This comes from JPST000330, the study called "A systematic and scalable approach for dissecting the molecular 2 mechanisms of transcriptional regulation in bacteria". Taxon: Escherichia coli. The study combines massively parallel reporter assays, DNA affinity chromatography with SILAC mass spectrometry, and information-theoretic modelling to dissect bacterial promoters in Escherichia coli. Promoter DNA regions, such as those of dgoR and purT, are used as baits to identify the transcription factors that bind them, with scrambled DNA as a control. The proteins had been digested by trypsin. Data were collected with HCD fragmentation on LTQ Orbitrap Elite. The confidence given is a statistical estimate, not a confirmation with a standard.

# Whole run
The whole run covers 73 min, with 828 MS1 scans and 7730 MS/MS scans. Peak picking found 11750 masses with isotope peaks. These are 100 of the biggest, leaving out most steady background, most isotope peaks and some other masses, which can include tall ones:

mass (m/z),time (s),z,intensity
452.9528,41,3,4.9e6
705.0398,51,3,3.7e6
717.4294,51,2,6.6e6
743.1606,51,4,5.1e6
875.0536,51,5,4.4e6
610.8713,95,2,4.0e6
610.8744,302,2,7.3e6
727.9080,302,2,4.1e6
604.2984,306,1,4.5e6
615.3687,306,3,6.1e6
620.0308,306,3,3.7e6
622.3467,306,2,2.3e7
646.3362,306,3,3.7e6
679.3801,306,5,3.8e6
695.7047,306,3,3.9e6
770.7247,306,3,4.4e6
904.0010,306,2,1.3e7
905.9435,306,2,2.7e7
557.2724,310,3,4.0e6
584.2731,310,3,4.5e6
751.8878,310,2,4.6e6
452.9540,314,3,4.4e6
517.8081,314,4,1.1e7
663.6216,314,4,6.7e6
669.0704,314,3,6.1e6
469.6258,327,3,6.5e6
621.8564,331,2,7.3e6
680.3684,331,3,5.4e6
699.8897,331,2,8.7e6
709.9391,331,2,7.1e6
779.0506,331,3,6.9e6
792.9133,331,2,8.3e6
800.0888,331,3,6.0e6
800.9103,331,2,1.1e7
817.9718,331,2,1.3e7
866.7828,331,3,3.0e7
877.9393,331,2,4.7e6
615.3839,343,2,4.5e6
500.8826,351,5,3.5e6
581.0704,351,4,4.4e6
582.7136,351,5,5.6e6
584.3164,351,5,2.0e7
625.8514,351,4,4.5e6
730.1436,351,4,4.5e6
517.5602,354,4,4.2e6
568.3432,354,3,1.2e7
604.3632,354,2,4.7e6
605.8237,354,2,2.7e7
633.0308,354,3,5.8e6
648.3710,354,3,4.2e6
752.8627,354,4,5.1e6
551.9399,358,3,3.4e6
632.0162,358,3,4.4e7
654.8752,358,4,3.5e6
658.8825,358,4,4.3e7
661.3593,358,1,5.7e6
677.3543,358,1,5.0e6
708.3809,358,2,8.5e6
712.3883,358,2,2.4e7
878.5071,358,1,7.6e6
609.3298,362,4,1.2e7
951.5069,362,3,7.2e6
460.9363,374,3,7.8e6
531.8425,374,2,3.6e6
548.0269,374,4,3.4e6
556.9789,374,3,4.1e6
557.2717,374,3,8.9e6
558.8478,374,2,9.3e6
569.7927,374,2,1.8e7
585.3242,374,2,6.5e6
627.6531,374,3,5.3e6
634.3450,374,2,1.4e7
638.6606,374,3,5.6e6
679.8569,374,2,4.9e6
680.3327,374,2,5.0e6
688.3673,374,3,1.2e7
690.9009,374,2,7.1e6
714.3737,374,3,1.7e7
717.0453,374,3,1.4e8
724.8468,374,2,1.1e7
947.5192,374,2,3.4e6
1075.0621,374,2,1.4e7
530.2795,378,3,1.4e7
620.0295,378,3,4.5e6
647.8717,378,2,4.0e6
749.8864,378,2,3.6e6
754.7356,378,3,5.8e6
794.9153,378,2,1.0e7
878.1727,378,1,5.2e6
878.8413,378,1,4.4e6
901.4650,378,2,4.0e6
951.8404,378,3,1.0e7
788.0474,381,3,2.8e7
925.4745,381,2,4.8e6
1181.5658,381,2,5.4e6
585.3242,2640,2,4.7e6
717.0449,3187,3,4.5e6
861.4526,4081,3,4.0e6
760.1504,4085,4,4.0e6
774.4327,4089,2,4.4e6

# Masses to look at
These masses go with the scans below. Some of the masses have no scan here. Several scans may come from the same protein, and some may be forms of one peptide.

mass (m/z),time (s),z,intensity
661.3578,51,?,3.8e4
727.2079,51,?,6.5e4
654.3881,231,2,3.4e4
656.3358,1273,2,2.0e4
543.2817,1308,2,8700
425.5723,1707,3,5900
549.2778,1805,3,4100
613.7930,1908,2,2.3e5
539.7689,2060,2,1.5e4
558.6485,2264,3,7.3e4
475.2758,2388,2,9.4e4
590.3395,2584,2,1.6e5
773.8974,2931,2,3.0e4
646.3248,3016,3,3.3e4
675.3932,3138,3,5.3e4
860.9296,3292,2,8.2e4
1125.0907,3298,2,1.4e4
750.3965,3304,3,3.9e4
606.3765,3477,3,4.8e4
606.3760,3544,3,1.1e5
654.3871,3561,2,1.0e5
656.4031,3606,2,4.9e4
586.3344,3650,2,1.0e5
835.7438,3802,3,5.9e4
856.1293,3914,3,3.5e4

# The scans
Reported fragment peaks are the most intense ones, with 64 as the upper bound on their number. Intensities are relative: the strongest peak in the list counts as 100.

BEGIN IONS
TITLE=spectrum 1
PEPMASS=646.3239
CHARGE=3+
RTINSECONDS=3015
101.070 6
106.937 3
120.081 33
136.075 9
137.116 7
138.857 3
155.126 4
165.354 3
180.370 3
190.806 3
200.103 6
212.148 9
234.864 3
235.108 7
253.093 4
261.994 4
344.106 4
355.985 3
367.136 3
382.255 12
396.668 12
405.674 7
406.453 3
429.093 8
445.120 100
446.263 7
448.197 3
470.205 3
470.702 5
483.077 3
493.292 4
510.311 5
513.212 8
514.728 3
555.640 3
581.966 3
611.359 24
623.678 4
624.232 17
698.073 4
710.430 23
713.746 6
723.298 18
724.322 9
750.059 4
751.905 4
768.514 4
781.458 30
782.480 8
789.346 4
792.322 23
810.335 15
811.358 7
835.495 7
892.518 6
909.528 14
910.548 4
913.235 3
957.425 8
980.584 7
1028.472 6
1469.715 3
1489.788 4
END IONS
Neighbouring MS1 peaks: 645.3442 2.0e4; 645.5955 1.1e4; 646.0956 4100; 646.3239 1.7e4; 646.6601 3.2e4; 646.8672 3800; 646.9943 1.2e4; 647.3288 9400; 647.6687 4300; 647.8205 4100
Annotation: 155.126 y1+ | 212.148 y2+ | 382.255 y4+ | 510.311 y5+ | 611.359 y6+ | 710.430 y7+ | 781.458 y8+ | 909.528 y9+ | 253.093 b2+ | 367.136 b3+ | 624.232 b5+ | 723.298 b6+ | 810.335 b7+ | 405.674 b7++ | 957.425 b8+ | 514.728 b9++ | 137.116 y1-H2O+ | 493.292 y5-NH3+ | 446.263 y9-H2O++ | 792.322 b7-H2O+ | 396.668 b7-H2O++ | 470.205 b8-H2O++ | 470.702 b8-NH3++ | 200.103 int. AQ | 235.108 int. SF | 101.070 Imm-Q | 120.081 Imm-F
Match: DHNEQVSFAQAVTQGLGK[Label:13C(6)15N(2)]
Match confidence: 99%
Could also be: none close
Source protein: Threonine synthase (thrC, P00934)

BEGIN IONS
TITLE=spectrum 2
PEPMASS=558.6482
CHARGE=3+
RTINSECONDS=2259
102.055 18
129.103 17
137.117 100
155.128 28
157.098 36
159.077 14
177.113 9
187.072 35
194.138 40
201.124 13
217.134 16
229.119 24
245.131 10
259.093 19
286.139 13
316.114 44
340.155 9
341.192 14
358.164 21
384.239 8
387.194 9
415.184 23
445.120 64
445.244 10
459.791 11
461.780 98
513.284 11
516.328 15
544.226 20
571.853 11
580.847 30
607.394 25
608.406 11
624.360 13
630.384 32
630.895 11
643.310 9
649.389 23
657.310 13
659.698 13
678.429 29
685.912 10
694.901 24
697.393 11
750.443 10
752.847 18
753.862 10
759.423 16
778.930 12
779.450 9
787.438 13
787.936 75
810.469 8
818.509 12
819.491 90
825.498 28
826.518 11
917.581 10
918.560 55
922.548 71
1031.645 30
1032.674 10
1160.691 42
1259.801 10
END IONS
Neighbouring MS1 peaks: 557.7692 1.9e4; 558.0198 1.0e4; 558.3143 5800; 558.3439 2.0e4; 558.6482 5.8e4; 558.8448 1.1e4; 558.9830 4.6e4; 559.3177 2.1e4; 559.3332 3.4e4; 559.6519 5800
Annotation: 155.128 y1+ | 384.239 y3+ | 513.284 y4+ | 649.389 y5+ | 819.491 y7+ | 918.560 y8+ | 459.791 y8++ | 1031.645 y9+ | 516.328 y9++ | 1160.691 y10+ | 580.847 y10++ | 630.384 y11++ | 694.901 y12++ | 759.423 y13++ | 787.936 y14++ | 157.098 b2+ | 286.139 b3+ | 415.184 b4+ | 137.117 y1-H2O+ | 778.930 y14-H2O++ | 129.103 a2+ | 316.114 int. GEE | 358.164 int. EEV | 102.055 Imm-E
Match: VGEEVEIVGIK[Label:13C(6)15N(2)]ETQK[Label:13C(6)15N(2)]
Match confidence: 99%
Could also be: none close
Source protein: Elongation factor Tu (tufA, P0A6N3)

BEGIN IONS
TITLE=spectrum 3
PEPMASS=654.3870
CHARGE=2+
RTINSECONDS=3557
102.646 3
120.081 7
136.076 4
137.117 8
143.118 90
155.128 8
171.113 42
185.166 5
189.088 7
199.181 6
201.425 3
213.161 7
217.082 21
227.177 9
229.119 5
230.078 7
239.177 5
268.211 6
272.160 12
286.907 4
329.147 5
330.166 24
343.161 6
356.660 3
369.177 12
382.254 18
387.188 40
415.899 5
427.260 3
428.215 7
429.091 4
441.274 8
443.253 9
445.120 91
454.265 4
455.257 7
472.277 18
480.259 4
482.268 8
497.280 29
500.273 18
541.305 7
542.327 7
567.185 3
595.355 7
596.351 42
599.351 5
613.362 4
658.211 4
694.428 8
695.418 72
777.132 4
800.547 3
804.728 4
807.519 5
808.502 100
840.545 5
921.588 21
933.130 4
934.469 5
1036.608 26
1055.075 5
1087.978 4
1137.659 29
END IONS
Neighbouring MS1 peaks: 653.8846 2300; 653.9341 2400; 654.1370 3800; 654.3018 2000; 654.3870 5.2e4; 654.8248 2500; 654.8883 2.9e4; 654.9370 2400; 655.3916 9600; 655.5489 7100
Annotation: 155.128 y1+ | 268.211 y2+ | 382.254 y3+ | 497.280 y4+ | 596.351 y5+ | 695.418 y6+ | 808.502 y7+ | 921.588 y8+ | 1036.608 y9+ | 1137.659 y10+ | 171.113 b2+ | 272.160 b3+ | 387.188 b4+ | 500.273 b5+ | 613.362 b6+ | 137.117 y1-H2O+ | 480.259 y4-NH3+ | 369.177 b4-H2O+ | 143.118 a2+ | 472.277 a5+ | 185.166 int. LV-CO | 189.088 int. TD-CO | 199.181 int. IL-CO | 213.161 int. LV | 217.082 int. TD | 227.177 int. IL | 229.119 int. DI | 230.078 int. DN | 329.147 int. VDN | 330.166 int. ITD | 343.161 int. DNL | 428.215 int. VVDN | 441.274 int. DILV | 443.253 int. ITDI
Match: GITDILVVDNLK[Label:13C(6)15N(2)]
Match confidence: 99%
Could also be: none close
Source protein: ADP-L-glycero-D-manno-heptose-6-epimerase (hldD, P67911)

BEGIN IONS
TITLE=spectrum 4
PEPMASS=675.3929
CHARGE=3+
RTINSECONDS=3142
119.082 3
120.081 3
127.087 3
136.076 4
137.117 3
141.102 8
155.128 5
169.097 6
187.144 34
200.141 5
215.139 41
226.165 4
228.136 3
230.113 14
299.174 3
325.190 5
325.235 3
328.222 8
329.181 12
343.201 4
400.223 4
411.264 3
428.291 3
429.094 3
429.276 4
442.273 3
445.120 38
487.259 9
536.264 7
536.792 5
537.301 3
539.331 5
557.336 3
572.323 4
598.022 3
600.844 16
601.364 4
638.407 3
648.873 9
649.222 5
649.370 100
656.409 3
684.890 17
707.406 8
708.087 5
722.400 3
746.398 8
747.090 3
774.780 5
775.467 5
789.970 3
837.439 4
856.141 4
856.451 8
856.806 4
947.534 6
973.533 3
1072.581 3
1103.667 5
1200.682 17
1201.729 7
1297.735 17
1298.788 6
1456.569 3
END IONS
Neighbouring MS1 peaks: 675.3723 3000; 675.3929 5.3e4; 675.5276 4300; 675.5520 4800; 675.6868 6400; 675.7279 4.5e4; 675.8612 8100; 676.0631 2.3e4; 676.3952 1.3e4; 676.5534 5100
Annotation: 155.128 y1+ | 226.165 y2+ | 325.235 y3+ | 539.331 y5+ | 638.407 y6+ | 775.467 y7+ | 947.534 y9+ | 1200.682 y12+ | 600.844 y12++ | 1297.735 y13+ | 649.370 y13++ | 684.890 y14++ | 215.139 b2+ | 328.222 b3+ | 429.276 b4+ | 557.336 b5+ | 656.409 b6+ | 137.117 y1-H2O+ | 411.264 b4-H2O+ | 187.144 a2+ | 141.102 int. AP-CO | 169.097 int. AP | 200.141 int. QV-CO | 228.136 int. QV | 230.113 int. TQ | 299.174 int. QVA | 325.190 int. LTQ-H2O | 329.181 int. TQV | 343.201 int. LTQ | 400.223 int. TQVA
Match: TLLTQVAPPGVTAHVVDVAK[Label:13C(6)15N(2)]
Match confidence: 99%
Could also be: none close
Source protein: PTS system mannose-specific EIIAB component (manX, P69799)

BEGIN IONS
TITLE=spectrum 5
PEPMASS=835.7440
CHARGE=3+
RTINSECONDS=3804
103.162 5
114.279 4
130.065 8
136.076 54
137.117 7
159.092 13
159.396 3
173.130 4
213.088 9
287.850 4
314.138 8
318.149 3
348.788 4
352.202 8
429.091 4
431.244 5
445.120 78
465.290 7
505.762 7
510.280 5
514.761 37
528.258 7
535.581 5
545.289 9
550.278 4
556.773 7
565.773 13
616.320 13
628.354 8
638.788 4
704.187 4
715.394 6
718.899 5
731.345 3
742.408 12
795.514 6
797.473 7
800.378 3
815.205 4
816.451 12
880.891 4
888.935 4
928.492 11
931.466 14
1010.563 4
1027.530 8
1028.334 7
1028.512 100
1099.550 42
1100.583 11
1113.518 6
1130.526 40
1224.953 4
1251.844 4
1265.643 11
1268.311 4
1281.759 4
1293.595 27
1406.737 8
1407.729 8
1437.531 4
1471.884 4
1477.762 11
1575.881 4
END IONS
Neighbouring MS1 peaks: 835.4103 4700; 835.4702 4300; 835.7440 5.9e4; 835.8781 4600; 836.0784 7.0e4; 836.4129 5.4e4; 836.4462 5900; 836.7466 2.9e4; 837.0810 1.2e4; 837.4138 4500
Annotation: 431.244 y3+ | 545.289 y4+ | 616.320 y5+ | 715.394 y6+ | 816.451 y7+ | 931.466 y8+ | 1028.512 y9+ | 514.761 y9++ | 1099.550 y10+ | 550.278 y10++ | 352.202 b3+ | 465.290 b4+ | 628.354 b5+ | 1130.526 b9+ | 565.773 b9++ | 1293.595 b10+ | 137.117 y1-H2O+ | 528.258 y4-NH3+ | 505.762 y9-H2O++ | 1113.518 b9-NH3+ | 556.773 b9-H2O++ | 638.788 b10-NH3++ | 213.088 int. PD | 314.138 int. PDT | 136.076 Imm-Y | 159.092 Imm-W
Match: TLHIYNWSDYIAPDTVANFEK[Label:13C(6)15N(2)]
Match confidence: 99%
Could also be: none close
Source protein: Putrescine-binding periplasmic protein PotF (potF, P31133)

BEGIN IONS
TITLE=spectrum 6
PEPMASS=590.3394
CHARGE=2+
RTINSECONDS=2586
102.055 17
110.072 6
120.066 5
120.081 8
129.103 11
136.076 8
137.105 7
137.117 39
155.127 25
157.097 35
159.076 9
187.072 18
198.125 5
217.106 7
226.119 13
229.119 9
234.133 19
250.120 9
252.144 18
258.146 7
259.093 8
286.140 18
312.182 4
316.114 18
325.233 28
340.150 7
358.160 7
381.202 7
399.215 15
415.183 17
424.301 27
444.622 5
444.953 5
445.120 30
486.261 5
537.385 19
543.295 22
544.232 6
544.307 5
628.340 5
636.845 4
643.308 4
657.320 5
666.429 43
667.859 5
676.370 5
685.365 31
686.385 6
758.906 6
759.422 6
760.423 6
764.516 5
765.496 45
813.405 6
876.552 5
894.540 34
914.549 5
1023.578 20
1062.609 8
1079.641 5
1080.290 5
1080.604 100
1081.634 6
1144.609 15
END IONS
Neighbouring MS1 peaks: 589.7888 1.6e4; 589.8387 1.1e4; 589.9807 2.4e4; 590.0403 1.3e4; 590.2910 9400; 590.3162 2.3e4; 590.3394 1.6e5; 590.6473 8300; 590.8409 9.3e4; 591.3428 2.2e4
Relative to scan 2, this peptide measures about 494.26 Da lighter. Recurring here: scan 2's b2+, b3+, b4+ and y1+. Shifted by that mass: scan 2's y7+ to 325.233 (y3+ here), y8+ to 424.301 (y4+ here), y9+ to 537.385 (y5+ here), y10+ to 666.429 (y6+ here).
Annotation: 155.127 y1+ | 325.233 y3+ | 424.301 y4+ | 537.385 y5+ | 666.429 y6+ | 765.496 y7+ | 894.540 y8+ | 1023.578 y9+ | 1080.604 y10+ | 157.097 b2+ | 286.140 b3+ | 415.183 b4+ | 137.117 y1-H2O+ | 129.103 a2+ | 258.146 a3+ | 159.076 int. GE-CO | 187.072 int. GE | 229.119 int. EV | 259.093 int. EE | 316.114 int. GEE | 340.150 int. EEV-H2O | 358.160 int. EEV | 102.055 Imm-E
Match: VGEEVEIVGIK[Label:13C(6)15N(2)]
Match confidence: 99%
Could also be: none close
Source protein: Elongation factor Tu (tufA, P0A6N3)

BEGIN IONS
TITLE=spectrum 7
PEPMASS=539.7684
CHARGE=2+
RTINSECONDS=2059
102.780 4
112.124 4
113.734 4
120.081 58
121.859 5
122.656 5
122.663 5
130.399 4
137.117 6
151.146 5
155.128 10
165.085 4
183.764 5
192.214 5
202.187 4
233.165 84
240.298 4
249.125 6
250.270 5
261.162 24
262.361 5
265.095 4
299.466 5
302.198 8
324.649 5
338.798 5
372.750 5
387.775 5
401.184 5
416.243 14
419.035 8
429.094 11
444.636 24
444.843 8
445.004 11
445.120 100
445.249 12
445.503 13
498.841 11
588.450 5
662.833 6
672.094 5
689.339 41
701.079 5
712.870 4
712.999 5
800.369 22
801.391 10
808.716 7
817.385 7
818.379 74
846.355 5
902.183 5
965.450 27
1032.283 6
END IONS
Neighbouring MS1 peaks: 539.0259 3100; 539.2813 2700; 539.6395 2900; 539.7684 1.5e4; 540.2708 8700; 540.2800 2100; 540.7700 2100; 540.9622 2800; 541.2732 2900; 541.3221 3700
Annotation: 155.128 y1+ | 302.198 y2+ | 416.243 y3+ | 689.339 y6+ | 818.379 y7+ | 965.450 y8+ | 261.162 b2+ | 137.117 y1-H2O+ | 800.369 y7-H2O+ | 401.184 y7-NH3++ | 233.165 a2+ | 120.081 Imm-F
Match: LFEGSENFK[Label:13C(6)15N(2)]
Match confidence: 99%
Could also be: none close
Source protein: ADP-L-glycero-D-manno-heptose-6-epimerase (hldD, P67911)

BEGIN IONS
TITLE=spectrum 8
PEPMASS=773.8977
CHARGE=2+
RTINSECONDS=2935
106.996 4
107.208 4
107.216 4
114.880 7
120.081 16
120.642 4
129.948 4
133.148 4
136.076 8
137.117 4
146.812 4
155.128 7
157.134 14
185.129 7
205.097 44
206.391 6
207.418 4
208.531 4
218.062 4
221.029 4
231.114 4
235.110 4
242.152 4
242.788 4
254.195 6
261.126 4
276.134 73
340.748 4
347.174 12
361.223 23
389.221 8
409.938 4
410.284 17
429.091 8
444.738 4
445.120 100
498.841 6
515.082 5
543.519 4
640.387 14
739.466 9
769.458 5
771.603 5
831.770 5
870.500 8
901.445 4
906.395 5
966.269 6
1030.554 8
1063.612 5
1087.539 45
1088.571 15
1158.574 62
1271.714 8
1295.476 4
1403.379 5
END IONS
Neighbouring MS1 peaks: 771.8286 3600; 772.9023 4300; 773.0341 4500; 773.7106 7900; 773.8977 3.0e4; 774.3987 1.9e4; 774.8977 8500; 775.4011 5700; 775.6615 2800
Annotation: 155.128 y1+ | 254.195 y2+ | 410.284 y4+ | 640.387 y6+ | 870.500 y8+ | 1087.539 y10+ | 1158.574 y11+ | 205.097 b2+ | 276.134 b3+ | 389.221 b4+ | 137.117 y1-H2O+ | 361.223 y7-H2O++ | 157.134 int. AI-CO | 185.129 int. AI | 231.114 int. MV | 242.152 int. GAI | 120.081 Imm-F
Match: FGAIAGC[Carbamidomethyl]MVTEGVVK[Label:13C(6)15N(2)]
Match confidence: 99%
Could also be: none close
Source protein: Translation initiation factor IF-2 (infB, P0A706)

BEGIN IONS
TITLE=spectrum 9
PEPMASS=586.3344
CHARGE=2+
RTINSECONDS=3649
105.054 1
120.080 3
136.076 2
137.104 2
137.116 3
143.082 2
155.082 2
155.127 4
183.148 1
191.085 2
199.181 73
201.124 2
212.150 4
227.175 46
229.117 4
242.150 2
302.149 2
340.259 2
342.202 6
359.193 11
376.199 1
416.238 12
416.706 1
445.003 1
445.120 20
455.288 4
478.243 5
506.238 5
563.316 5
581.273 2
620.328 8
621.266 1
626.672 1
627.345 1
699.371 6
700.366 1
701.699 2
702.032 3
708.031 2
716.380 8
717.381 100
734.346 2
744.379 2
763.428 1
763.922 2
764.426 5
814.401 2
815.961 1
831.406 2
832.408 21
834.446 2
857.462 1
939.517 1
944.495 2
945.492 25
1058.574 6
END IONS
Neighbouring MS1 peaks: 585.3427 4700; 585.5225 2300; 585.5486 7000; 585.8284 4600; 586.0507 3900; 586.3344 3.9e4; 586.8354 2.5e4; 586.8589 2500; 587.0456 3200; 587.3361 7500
Annotation: 155.127 y1+ | 212.150 y2+ | 416.238 y4+ | 620.328 y6+ | 717.381 y7+ | 359.193 y7++ | 832.408 y8+ | 416.706 y8++ | 945.492 y9+ | 1058.574 y10+ | 227.175 b2+ | 340.259 b3+ | 455.288 b4+ | 137.116 y1-H2O+ | 814.401 y8-H2O+ | 199.181 a2+ | 155.082 int. PG | 201.124 int. LD-CO | 229.117 int. LD | 302.149 int. PGF | 342.202 int. LLD | 506.238 int. PGFGF | 120.080 Imm-F
Match: LLLDPGFGFGK[Label:13C(6)15N(2)]
Match confidence: 99%
Could also be: none close
Source protein: Dihydropteroate synthase (folP, P0AC13)

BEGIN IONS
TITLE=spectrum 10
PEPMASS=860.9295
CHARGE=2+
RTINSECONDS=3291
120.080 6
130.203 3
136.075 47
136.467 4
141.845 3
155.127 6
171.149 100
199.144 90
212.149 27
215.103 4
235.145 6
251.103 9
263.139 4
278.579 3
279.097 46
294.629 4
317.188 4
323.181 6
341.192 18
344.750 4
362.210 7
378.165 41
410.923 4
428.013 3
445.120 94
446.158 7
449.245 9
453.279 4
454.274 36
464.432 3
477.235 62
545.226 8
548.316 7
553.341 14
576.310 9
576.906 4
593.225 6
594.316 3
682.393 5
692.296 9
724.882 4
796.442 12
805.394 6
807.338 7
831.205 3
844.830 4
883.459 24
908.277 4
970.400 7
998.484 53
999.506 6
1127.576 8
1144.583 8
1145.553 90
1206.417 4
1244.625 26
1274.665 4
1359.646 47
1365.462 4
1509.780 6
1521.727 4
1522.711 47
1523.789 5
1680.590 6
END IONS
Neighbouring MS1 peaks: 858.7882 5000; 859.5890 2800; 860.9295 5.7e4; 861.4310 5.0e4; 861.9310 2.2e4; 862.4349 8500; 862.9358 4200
Annotation: 155.127 y1+ | 212.149 y2+ | 341.192 y3+ | 454.274 y4+ | 553.341 y5+ | 682.393 y6+ | 883.459 y8+ | 998.484 y9+ | 1145.553 y10+ | 1244.625 y11+ | 1359.646 y12+ | 1522.711 y13+ | 199.144 b2+ | 362.210 b3+ | 477.235 b4+ | 576.310 b5+ | 323.181 y3-H2O+ | 171.149 a2+ | 215.103 int. DV | 235.145 int. VY-CO | 251.103 int. YD-CO | 263.139 int. VY | 279.097 int. YD | 378.165 int. VYD | 120.080 Imm-F | 136.075 Imm-Y
Match: VVYDVFDSNEVLEGK[Label:13C(6)15N(2)]
Match confidence: 99%
Could also be: none close
Source protein: Putrescine-binding periplasmic protein PotF (potF, P31133)

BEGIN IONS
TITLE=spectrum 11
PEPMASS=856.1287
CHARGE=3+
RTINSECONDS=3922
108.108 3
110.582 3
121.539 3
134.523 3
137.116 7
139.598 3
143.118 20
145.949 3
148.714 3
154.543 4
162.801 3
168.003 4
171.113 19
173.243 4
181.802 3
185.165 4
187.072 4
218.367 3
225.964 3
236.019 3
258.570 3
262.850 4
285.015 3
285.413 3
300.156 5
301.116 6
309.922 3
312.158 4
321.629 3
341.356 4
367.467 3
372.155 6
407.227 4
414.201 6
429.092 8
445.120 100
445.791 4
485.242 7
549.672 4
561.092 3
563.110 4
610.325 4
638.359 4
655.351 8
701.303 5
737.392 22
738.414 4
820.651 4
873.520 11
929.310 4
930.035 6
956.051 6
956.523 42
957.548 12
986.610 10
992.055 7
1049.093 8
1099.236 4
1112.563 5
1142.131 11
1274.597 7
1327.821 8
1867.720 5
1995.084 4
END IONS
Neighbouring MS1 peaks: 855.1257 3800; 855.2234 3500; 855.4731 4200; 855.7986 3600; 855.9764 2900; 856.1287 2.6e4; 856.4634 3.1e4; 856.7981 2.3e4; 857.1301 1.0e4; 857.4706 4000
Annotation: 737.392 y6+ | 873.520 y7+ | 986.610 y8+ | 956.523 y16++ | 992.055 y17++ | 171.113 b2+ | 655.351 b7+ | 1142.131 b21++ | 137.116 y1-H2O+ | 312.158 y5-NH3++ | 143.118 a2+ | 300.156 int. LGE | 301.116 int. GEN | 372.155 int. GENA | 414.201 int. LGEN
Match: AVLGENAPVDSWDLILK[Label:13C(6)15N(2)]PENLEK[Label:13C(6)15N(2)]
Match confidence: 60%
Could also be: none close
Source protein: Putrescine-binding periplasmic protein PotF (potF, P31133), if the peptide is right

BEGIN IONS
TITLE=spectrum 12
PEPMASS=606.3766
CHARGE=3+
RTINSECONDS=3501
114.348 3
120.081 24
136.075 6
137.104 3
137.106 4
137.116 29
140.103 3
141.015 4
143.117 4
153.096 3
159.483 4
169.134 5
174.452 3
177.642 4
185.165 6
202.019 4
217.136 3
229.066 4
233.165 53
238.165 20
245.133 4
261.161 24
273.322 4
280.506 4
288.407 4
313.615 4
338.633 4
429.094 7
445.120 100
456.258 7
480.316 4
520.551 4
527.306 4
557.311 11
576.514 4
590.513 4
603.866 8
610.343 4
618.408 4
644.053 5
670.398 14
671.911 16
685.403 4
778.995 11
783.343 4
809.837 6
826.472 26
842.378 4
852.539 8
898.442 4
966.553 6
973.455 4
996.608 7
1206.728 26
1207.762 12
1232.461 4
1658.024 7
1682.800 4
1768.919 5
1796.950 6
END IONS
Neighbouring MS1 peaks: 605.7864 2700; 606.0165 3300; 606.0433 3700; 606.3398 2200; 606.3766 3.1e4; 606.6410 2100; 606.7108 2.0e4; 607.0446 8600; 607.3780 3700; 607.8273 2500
Annotation: 456.258 y4+ | 557.311 y5+ | 670.398 y6+ | 826.472 y8+ | 996.608 y10+ | 1206.728 y12+ | 603.866 y12++ | 671.911 y13++ | 778.995 y15++ | 852.539 y16++ | 261.161 b2+ | 137.116 y1-H2O+ | 233.165 a2+ | 120.081 Imm-F
Match: LFLTK[Label:13C(6)15N(2)]PLGIGVLTTAEK[Label:13C(6)15N(2)]
Match confidence: 90%
Could also be: none close
Source protein: Selenide, water dikinase (selD, P66794)

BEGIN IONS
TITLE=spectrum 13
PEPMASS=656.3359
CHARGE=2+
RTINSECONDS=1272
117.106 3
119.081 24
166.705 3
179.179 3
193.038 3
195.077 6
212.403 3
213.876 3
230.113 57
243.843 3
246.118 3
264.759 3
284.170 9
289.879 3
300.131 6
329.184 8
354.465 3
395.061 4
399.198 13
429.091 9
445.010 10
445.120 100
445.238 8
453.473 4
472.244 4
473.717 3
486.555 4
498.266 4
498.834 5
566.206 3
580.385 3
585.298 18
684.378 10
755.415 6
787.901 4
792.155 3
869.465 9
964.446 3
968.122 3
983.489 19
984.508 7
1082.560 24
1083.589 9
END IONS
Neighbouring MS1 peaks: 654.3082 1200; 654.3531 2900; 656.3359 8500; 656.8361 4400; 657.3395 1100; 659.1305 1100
Annotation: 284.170 y2+ | 399.198 y3+ | 498.266 y4+ | 585.298 y5+ | 684.378 y6+ | 755.415 y7+ | 983.489 y9+ | 1082.560 y10+ | 230.113 b2+ | 329.184 b3+ | 300.131 int. NNA
Match: TQVNNAVSVDEK[Label:13C(6)15N(2)]
Match confidence: 99%
Could also be: none close
Source protein: PTS system mannose-specific EIIAB component (manX, P69799)

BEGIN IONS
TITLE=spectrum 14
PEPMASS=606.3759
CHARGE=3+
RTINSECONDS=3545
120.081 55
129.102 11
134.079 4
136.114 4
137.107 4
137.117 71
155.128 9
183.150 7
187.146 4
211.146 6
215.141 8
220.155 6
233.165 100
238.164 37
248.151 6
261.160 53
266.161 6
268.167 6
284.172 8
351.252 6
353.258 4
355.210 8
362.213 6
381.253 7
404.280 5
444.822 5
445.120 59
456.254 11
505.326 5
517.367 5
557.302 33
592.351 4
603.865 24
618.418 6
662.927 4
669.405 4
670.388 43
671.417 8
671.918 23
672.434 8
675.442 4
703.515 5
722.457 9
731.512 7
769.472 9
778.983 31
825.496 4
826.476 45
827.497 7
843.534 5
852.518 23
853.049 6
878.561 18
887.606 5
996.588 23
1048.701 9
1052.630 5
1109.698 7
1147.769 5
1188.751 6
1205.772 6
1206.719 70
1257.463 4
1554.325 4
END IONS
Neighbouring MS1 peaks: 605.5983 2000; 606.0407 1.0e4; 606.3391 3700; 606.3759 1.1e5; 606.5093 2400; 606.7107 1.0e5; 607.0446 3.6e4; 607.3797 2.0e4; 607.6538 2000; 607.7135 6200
The same precursor as scan 12. The peaks in common include that scan's y5+, y6+, y8+, y10+, y12+, y12++, y13++ and y15++.
Annotation: 155.128 y1+ | 284.172 y2+ | 355.210 y3+ | 456.254 y4+ | 557.302 y5+ | 670.388 y6+ | 826.476 y8+ | 996.588 y10+ | 1206.719 y12+ | 603.865 y12++ | 671.918 y13++ | 778.983 y15++ | 852.518 y16++ | 261.160 b2+ | 878.561 b8+ | 137.117 y1-H2O+ | 266.161 y2-H2O+ | 672.434 b13-H2O++ | 233.165 a2+ | 183.150 int. PL-CO | 187.146 int. LT-CO | 211.146 int. PL | 215.141 int. LT | 220.155 int. TK[Label:13C(6)15N(2)]-H2O | 238.164 int. TK[Label:13C(6)15N(2)] | 268.167 int. PLG | 381.253 int. PLGI | 120.081 Imm-F
Match: LFLTK[Label:13C(6)15N(2)]PLGIGVLTTAEK[Label:13C(6)15N(2)]
Match confidence: 99%
Could also be: none close
Source protein: Selenide, water dikinase (selD, P66794)

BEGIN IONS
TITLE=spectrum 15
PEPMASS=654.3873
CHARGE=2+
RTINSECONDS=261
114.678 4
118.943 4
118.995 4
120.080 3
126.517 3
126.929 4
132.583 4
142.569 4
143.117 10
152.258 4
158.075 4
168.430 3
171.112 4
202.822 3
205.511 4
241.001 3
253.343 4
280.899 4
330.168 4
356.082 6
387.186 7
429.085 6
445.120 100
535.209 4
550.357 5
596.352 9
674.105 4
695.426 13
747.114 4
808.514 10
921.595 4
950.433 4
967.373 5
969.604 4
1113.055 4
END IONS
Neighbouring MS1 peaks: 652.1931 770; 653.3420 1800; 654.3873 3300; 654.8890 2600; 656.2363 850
The same precursor as scan 3, but 55 min earlier. The peaks in common include that scan's b2+, b4+, y5+, y6+, y7+ and y8+.
Annotation: 596.352 y5+ | 695.426 y6+ | 808.514 y7+ | 921.595 y8+ | 171.112 b2+ | 387.186 b4+ | 143.117 a2+ | 330.168 int. ITD
Match: GITDILVVDNLK[Label:13C(6)15N(2)]
Match confidence: 85%
Could also be: none close
Source protein: ADP-L-glycero-D-manno-heptose-6-epimerase (hldD, P67911)

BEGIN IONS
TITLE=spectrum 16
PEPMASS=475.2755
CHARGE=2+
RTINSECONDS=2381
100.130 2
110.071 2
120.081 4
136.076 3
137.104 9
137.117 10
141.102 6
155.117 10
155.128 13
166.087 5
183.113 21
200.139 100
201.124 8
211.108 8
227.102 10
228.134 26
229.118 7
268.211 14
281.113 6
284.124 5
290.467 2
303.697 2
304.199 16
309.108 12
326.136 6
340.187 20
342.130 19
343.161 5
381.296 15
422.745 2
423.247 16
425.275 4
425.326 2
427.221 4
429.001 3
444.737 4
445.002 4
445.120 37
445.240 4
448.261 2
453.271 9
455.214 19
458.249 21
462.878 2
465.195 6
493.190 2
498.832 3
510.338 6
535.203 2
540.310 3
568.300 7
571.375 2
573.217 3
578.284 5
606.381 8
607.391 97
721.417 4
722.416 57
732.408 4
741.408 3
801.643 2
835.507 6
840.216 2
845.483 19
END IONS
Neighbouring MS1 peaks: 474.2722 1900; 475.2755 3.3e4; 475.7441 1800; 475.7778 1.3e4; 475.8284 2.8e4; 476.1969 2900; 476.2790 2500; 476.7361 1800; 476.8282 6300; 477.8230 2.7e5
Annotation: 155.128 y1+ | 268.211 y2+ | 381.296 y3+ | 510.338 y4+ | 607.391 y5+ | 304.199 y5++ | 722.416 y6+ | 835.507 y7+ | 228.134 b2+ | 343.161 b3+ | 137.117 y1-H2O+ | 211.108 b2-NH3+ | 326.136 b3-NH3+ | 200.139 a2+ | 201.124 int. LD-CO | 227.102 int. PE | 229.118 int. LD | 340.187 int. PEL | 342.130 int. DPE | 453.271 int. PELL | 455.214 int. LDPE
Match: NLDPELLK[Label:13C(6)15N(2)]
Match confidence: 99%
Could also be: none close
Source protein: Putrescine-binding periplasmic protein PotF (potF, P31133)

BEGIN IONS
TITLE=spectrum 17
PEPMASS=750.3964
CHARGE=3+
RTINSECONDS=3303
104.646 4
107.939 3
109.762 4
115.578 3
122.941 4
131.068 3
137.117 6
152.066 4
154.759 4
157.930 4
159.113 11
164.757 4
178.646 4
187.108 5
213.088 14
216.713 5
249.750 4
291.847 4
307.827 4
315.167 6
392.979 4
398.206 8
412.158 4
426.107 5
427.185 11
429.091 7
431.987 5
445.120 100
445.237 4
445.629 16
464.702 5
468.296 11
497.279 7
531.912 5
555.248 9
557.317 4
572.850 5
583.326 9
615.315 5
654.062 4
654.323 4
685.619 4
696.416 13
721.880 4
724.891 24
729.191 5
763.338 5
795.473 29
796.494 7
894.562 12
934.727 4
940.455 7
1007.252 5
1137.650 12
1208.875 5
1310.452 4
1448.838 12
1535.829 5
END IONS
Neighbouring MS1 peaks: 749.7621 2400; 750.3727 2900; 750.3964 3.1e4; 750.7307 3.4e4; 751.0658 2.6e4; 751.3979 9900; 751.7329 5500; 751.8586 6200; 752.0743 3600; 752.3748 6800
Annotation: 468.296 y4+ | 583.326 y5+ | 795.473 y7+ | 724.891 y13++ | 187.108 b2+ | 315.167 b3+ | 137.117 y1-H2O+ | 398.206 b4-H2O+ | 497.279 b5-H2O+ | 159.113 a2+ | 427.185 int. PDVD
Match: SVQTVTGQPDVDQVVLDEAIK[Label:13C(6)15N(2)]
Match confidence: 90%
Could also be: none close
Source protein: Probable L,D-transpeptidase YbiS (ybiS, P0AAY0)

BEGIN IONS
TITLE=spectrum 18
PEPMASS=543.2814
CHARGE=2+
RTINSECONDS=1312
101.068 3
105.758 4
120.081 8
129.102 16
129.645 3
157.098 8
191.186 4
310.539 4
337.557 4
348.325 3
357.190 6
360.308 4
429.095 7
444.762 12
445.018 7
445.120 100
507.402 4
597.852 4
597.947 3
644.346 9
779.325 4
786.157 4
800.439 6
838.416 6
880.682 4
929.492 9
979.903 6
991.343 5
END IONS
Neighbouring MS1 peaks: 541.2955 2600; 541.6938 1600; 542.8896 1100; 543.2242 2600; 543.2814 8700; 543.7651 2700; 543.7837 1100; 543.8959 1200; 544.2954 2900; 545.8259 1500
Annotation: 357.190 y3+ | 644.346 y6+ | 800.439 y8+ | 157.098 b2+ | 129.102 a2+
Match: GVEGVTSVSDK[Label:13C(6)15N(2)]
Match confidence: 30%
Could also be: none close
Source protein: Osmotically-inducible protein Y (osmY, P0AFH8), if the peptide is right

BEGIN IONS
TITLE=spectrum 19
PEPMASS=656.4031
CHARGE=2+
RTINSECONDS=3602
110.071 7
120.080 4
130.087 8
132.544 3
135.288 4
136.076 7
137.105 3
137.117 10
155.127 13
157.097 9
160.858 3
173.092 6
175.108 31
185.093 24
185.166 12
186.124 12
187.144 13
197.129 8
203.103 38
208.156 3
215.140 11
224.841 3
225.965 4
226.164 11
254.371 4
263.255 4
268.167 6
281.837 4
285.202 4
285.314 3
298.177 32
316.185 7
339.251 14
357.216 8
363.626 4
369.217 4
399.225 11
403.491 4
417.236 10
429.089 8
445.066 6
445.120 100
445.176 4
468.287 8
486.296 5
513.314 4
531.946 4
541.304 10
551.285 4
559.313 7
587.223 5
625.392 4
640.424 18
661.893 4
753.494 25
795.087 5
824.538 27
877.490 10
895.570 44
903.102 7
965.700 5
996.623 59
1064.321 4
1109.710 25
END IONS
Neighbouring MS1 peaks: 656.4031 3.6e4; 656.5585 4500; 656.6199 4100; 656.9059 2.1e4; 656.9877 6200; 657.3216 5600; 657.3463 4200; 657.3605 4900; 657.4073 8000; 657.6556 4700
Annotation: 155.127 y1+ | 226.164 y2+ | 339.251 y3+ | 640.424 y6+ | 753.494 y7+ | 824.538 y8+ | 895.570 y9+ | 996.623 y10+ | 1109.710 y11+ | 203.103 b2+ | 316.185 b3+ | 417.236 b4+ | 559.313 b6+ | 137.117 y1-H2O+ | 208.156 y2-H2O+ | 185.093 b2-H2O+ | 298.177 b3-H2O+ | 399.225 b4-H2O+ | 541.304 b6-H2O+ | 175.108 a2+ | 173.092 int. TA | 187.144 int. TL-CO | 197.129 int. TL-H2O | 215.140 int. TL | 357.216 int. LTAA
Match: TTLTAAITTVLAK[Label:13C(6)15N(2)]
Match confidence: 99%
Could also be: none close
Source protein: Elongation factor Tu (tufA, P0A6N3)

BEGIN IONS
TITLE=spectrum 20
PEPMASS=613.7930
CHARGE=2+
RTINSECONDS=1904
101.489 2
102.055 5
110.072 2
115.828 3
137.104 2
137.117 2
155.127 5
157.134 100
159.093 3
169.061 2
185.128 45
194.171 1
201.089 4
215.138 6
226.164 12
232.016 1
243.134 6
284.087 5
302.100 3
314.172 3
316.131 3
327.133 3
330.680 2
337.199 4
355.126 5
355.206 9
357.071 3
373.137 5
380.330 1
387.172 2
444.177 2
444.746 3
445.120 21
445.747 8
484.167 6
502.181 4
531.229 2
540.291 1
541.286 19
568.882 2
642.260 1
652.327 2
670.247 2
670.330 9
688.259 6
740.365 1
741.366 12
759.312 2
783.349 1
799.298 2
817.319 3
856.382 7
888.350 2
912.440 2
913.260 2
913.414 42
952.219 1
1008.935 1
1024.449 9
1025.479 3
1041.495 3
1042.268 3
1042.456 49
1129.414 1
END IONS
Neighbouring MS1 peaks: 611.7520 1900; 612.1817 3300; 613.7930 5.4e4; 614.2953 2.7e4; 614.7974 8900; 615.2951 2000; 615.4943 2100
Annotation: 155.127 y1+ | 226.164 y2+ | 355.206 y3+ | 541.286 y4+ | 670.330 y5+ | 741.366 y6+ | 913.414 y8+ | 1042.456 y9+ | 185.128 b2+ | 314.172 b3+ | 137.117 y1-H2O+ | 337.199 y3-H2O+ | 1024.449 y9-H2O+ | 157.134 a2+ | 201.089 int. AE | 215.138 int. LE-CO | 243.134 int. LE | 284.087 int. EGD-H2O | 302.100 int. EGD | 316.131 int. EW | 373.137 int. EGDA | 102.055 Imm-E | 159.093 Imm-W
Match: ALEGDAEWEAK[Label:13C(6)15N(2)]
Match confidence: 99%
Could also be: none close
Source protein: Elongation factor Tu (tufA, P0A6N3)

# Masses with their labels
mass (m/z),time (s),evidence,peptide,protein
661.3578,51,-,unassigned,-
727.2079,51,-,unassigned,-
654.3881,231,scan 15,GITDILVVDNLK[Label:13C(6)15N(2)],hldD
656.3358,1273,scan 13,TQVNNAVSVDEK[Label:13C(6)15N(2)],manX
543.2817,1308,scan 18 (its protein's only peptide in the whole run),GVEGVTSVSDK[Label:13C(6)15N(2)] (only a guess),"osmY, if the peptide is right (rests on one peptide)"
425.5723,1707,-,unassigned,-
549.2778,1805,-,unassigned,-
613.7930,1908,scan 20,ALEGDAEWEAK[Label:13C(6)15N(2)],tufA
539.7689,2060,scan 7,LFEGSENFK[Label:13C(6)15N(2)],hldD
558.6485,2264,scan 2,VGEEVEIVGIK[Label:13C(6)15N(2)]ETQK[Label:13C(6)15N(2)],tufA
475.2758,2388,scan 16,NLDPELLK[Label:13C(6)15N(2)],potF
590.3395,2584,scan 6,VGEEVEIVGIK[Label:13C(6)15N(2)],tufA
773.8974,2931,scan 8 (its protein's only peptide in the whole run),FGAIAGC[Carbamidomethyl]MVTEGVVK[Label:13C(6)15N(2)],infB (rests on one peptide)
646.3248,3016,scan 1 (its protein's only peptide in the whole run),DHNEQVSFAQAVTQGLGK[Label:13C(6)15N(2)],thrC (rests on one peptide)
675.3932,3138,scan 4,TLLTQVAPPGVTAHVVDVAK[Label:13C(6)15N(2)],manX
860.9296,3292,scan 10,VVYDVFDSNEVLEGK[Label:13C(6)15N(2)],potF
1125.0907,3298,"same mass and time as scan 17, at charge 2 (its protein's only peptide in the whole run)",SVQTVTGQPDVDQVVLDEAIK[Label:13C(6)15N(2)],ybiS (rests on one peptide)
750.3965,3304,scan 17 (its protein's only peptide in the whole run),SVQTVTGQPDVDQVVLDEAIK[Label:13C(6)15N(2)],ybiS (rests on one peptide)
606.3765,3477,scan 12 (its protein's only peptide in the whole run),LFLTK[Label:13C(6)15N(2)]PLGIGVLTTAEK[Label:13C(6)15N(2)],selD (rests on one peptide)
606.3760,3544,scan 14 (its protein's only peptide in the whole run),LFLTK[Label:13C(6)15N(2)]PLGIGVLTTAEK[Label:13C(6)15N(2)],selD (rests on one peptide)
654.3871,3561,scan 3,GITDILVVDNLK[Label:13C(6)15N(2)],hldD
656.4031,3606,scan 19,TTLTAAITTVLAK[Label:13C(6)15N(2)],tufA
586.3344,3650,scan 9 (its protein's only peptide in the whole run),LLLDPGFGFGK[Label:13C(6)15N(2)],folP (rests on one peptide)
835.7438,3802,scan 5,TLHIYNWSDYIAPDTVANFEK[Label:13C(6)15N(2)],potF
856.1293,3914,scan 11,AVLGENAPVDSWDLILK[Label:13C(6)15N(2)]PENLEK[Label:13C(6)15N(2)] (uncertain),"potF, if the peptide is right"

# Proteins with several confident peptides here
- Scans 2, 6, 19 and 20: 4 peptides of Elongation factor Tu (tufA, P0A6N3). These scans cover residues 26-38, 178-188 and 239-253 of its 394 residues.
- Scans 3, 7 and 15: 2 peptides of ADP-L-glycero-D-manno-heptose-6-epimerase (hldD, P67911). These scans cover residues 23-34 and 200-208 of its 310 residues.
- Scans 4 and 13: 2 peptides of PTS system mannose-specific EIIAB component (manX, P69799). These scans cover residues 206-225 and 275-286 of its 323 residues.
- Scans 5, 10 and 16: 3 peptides of Putrescine-binding periplasmic protein PotF (potF, P31133). These scans cover residues 31-51, 57-71 and 111-118 of its 370 residues. Scan 11 may belong here too.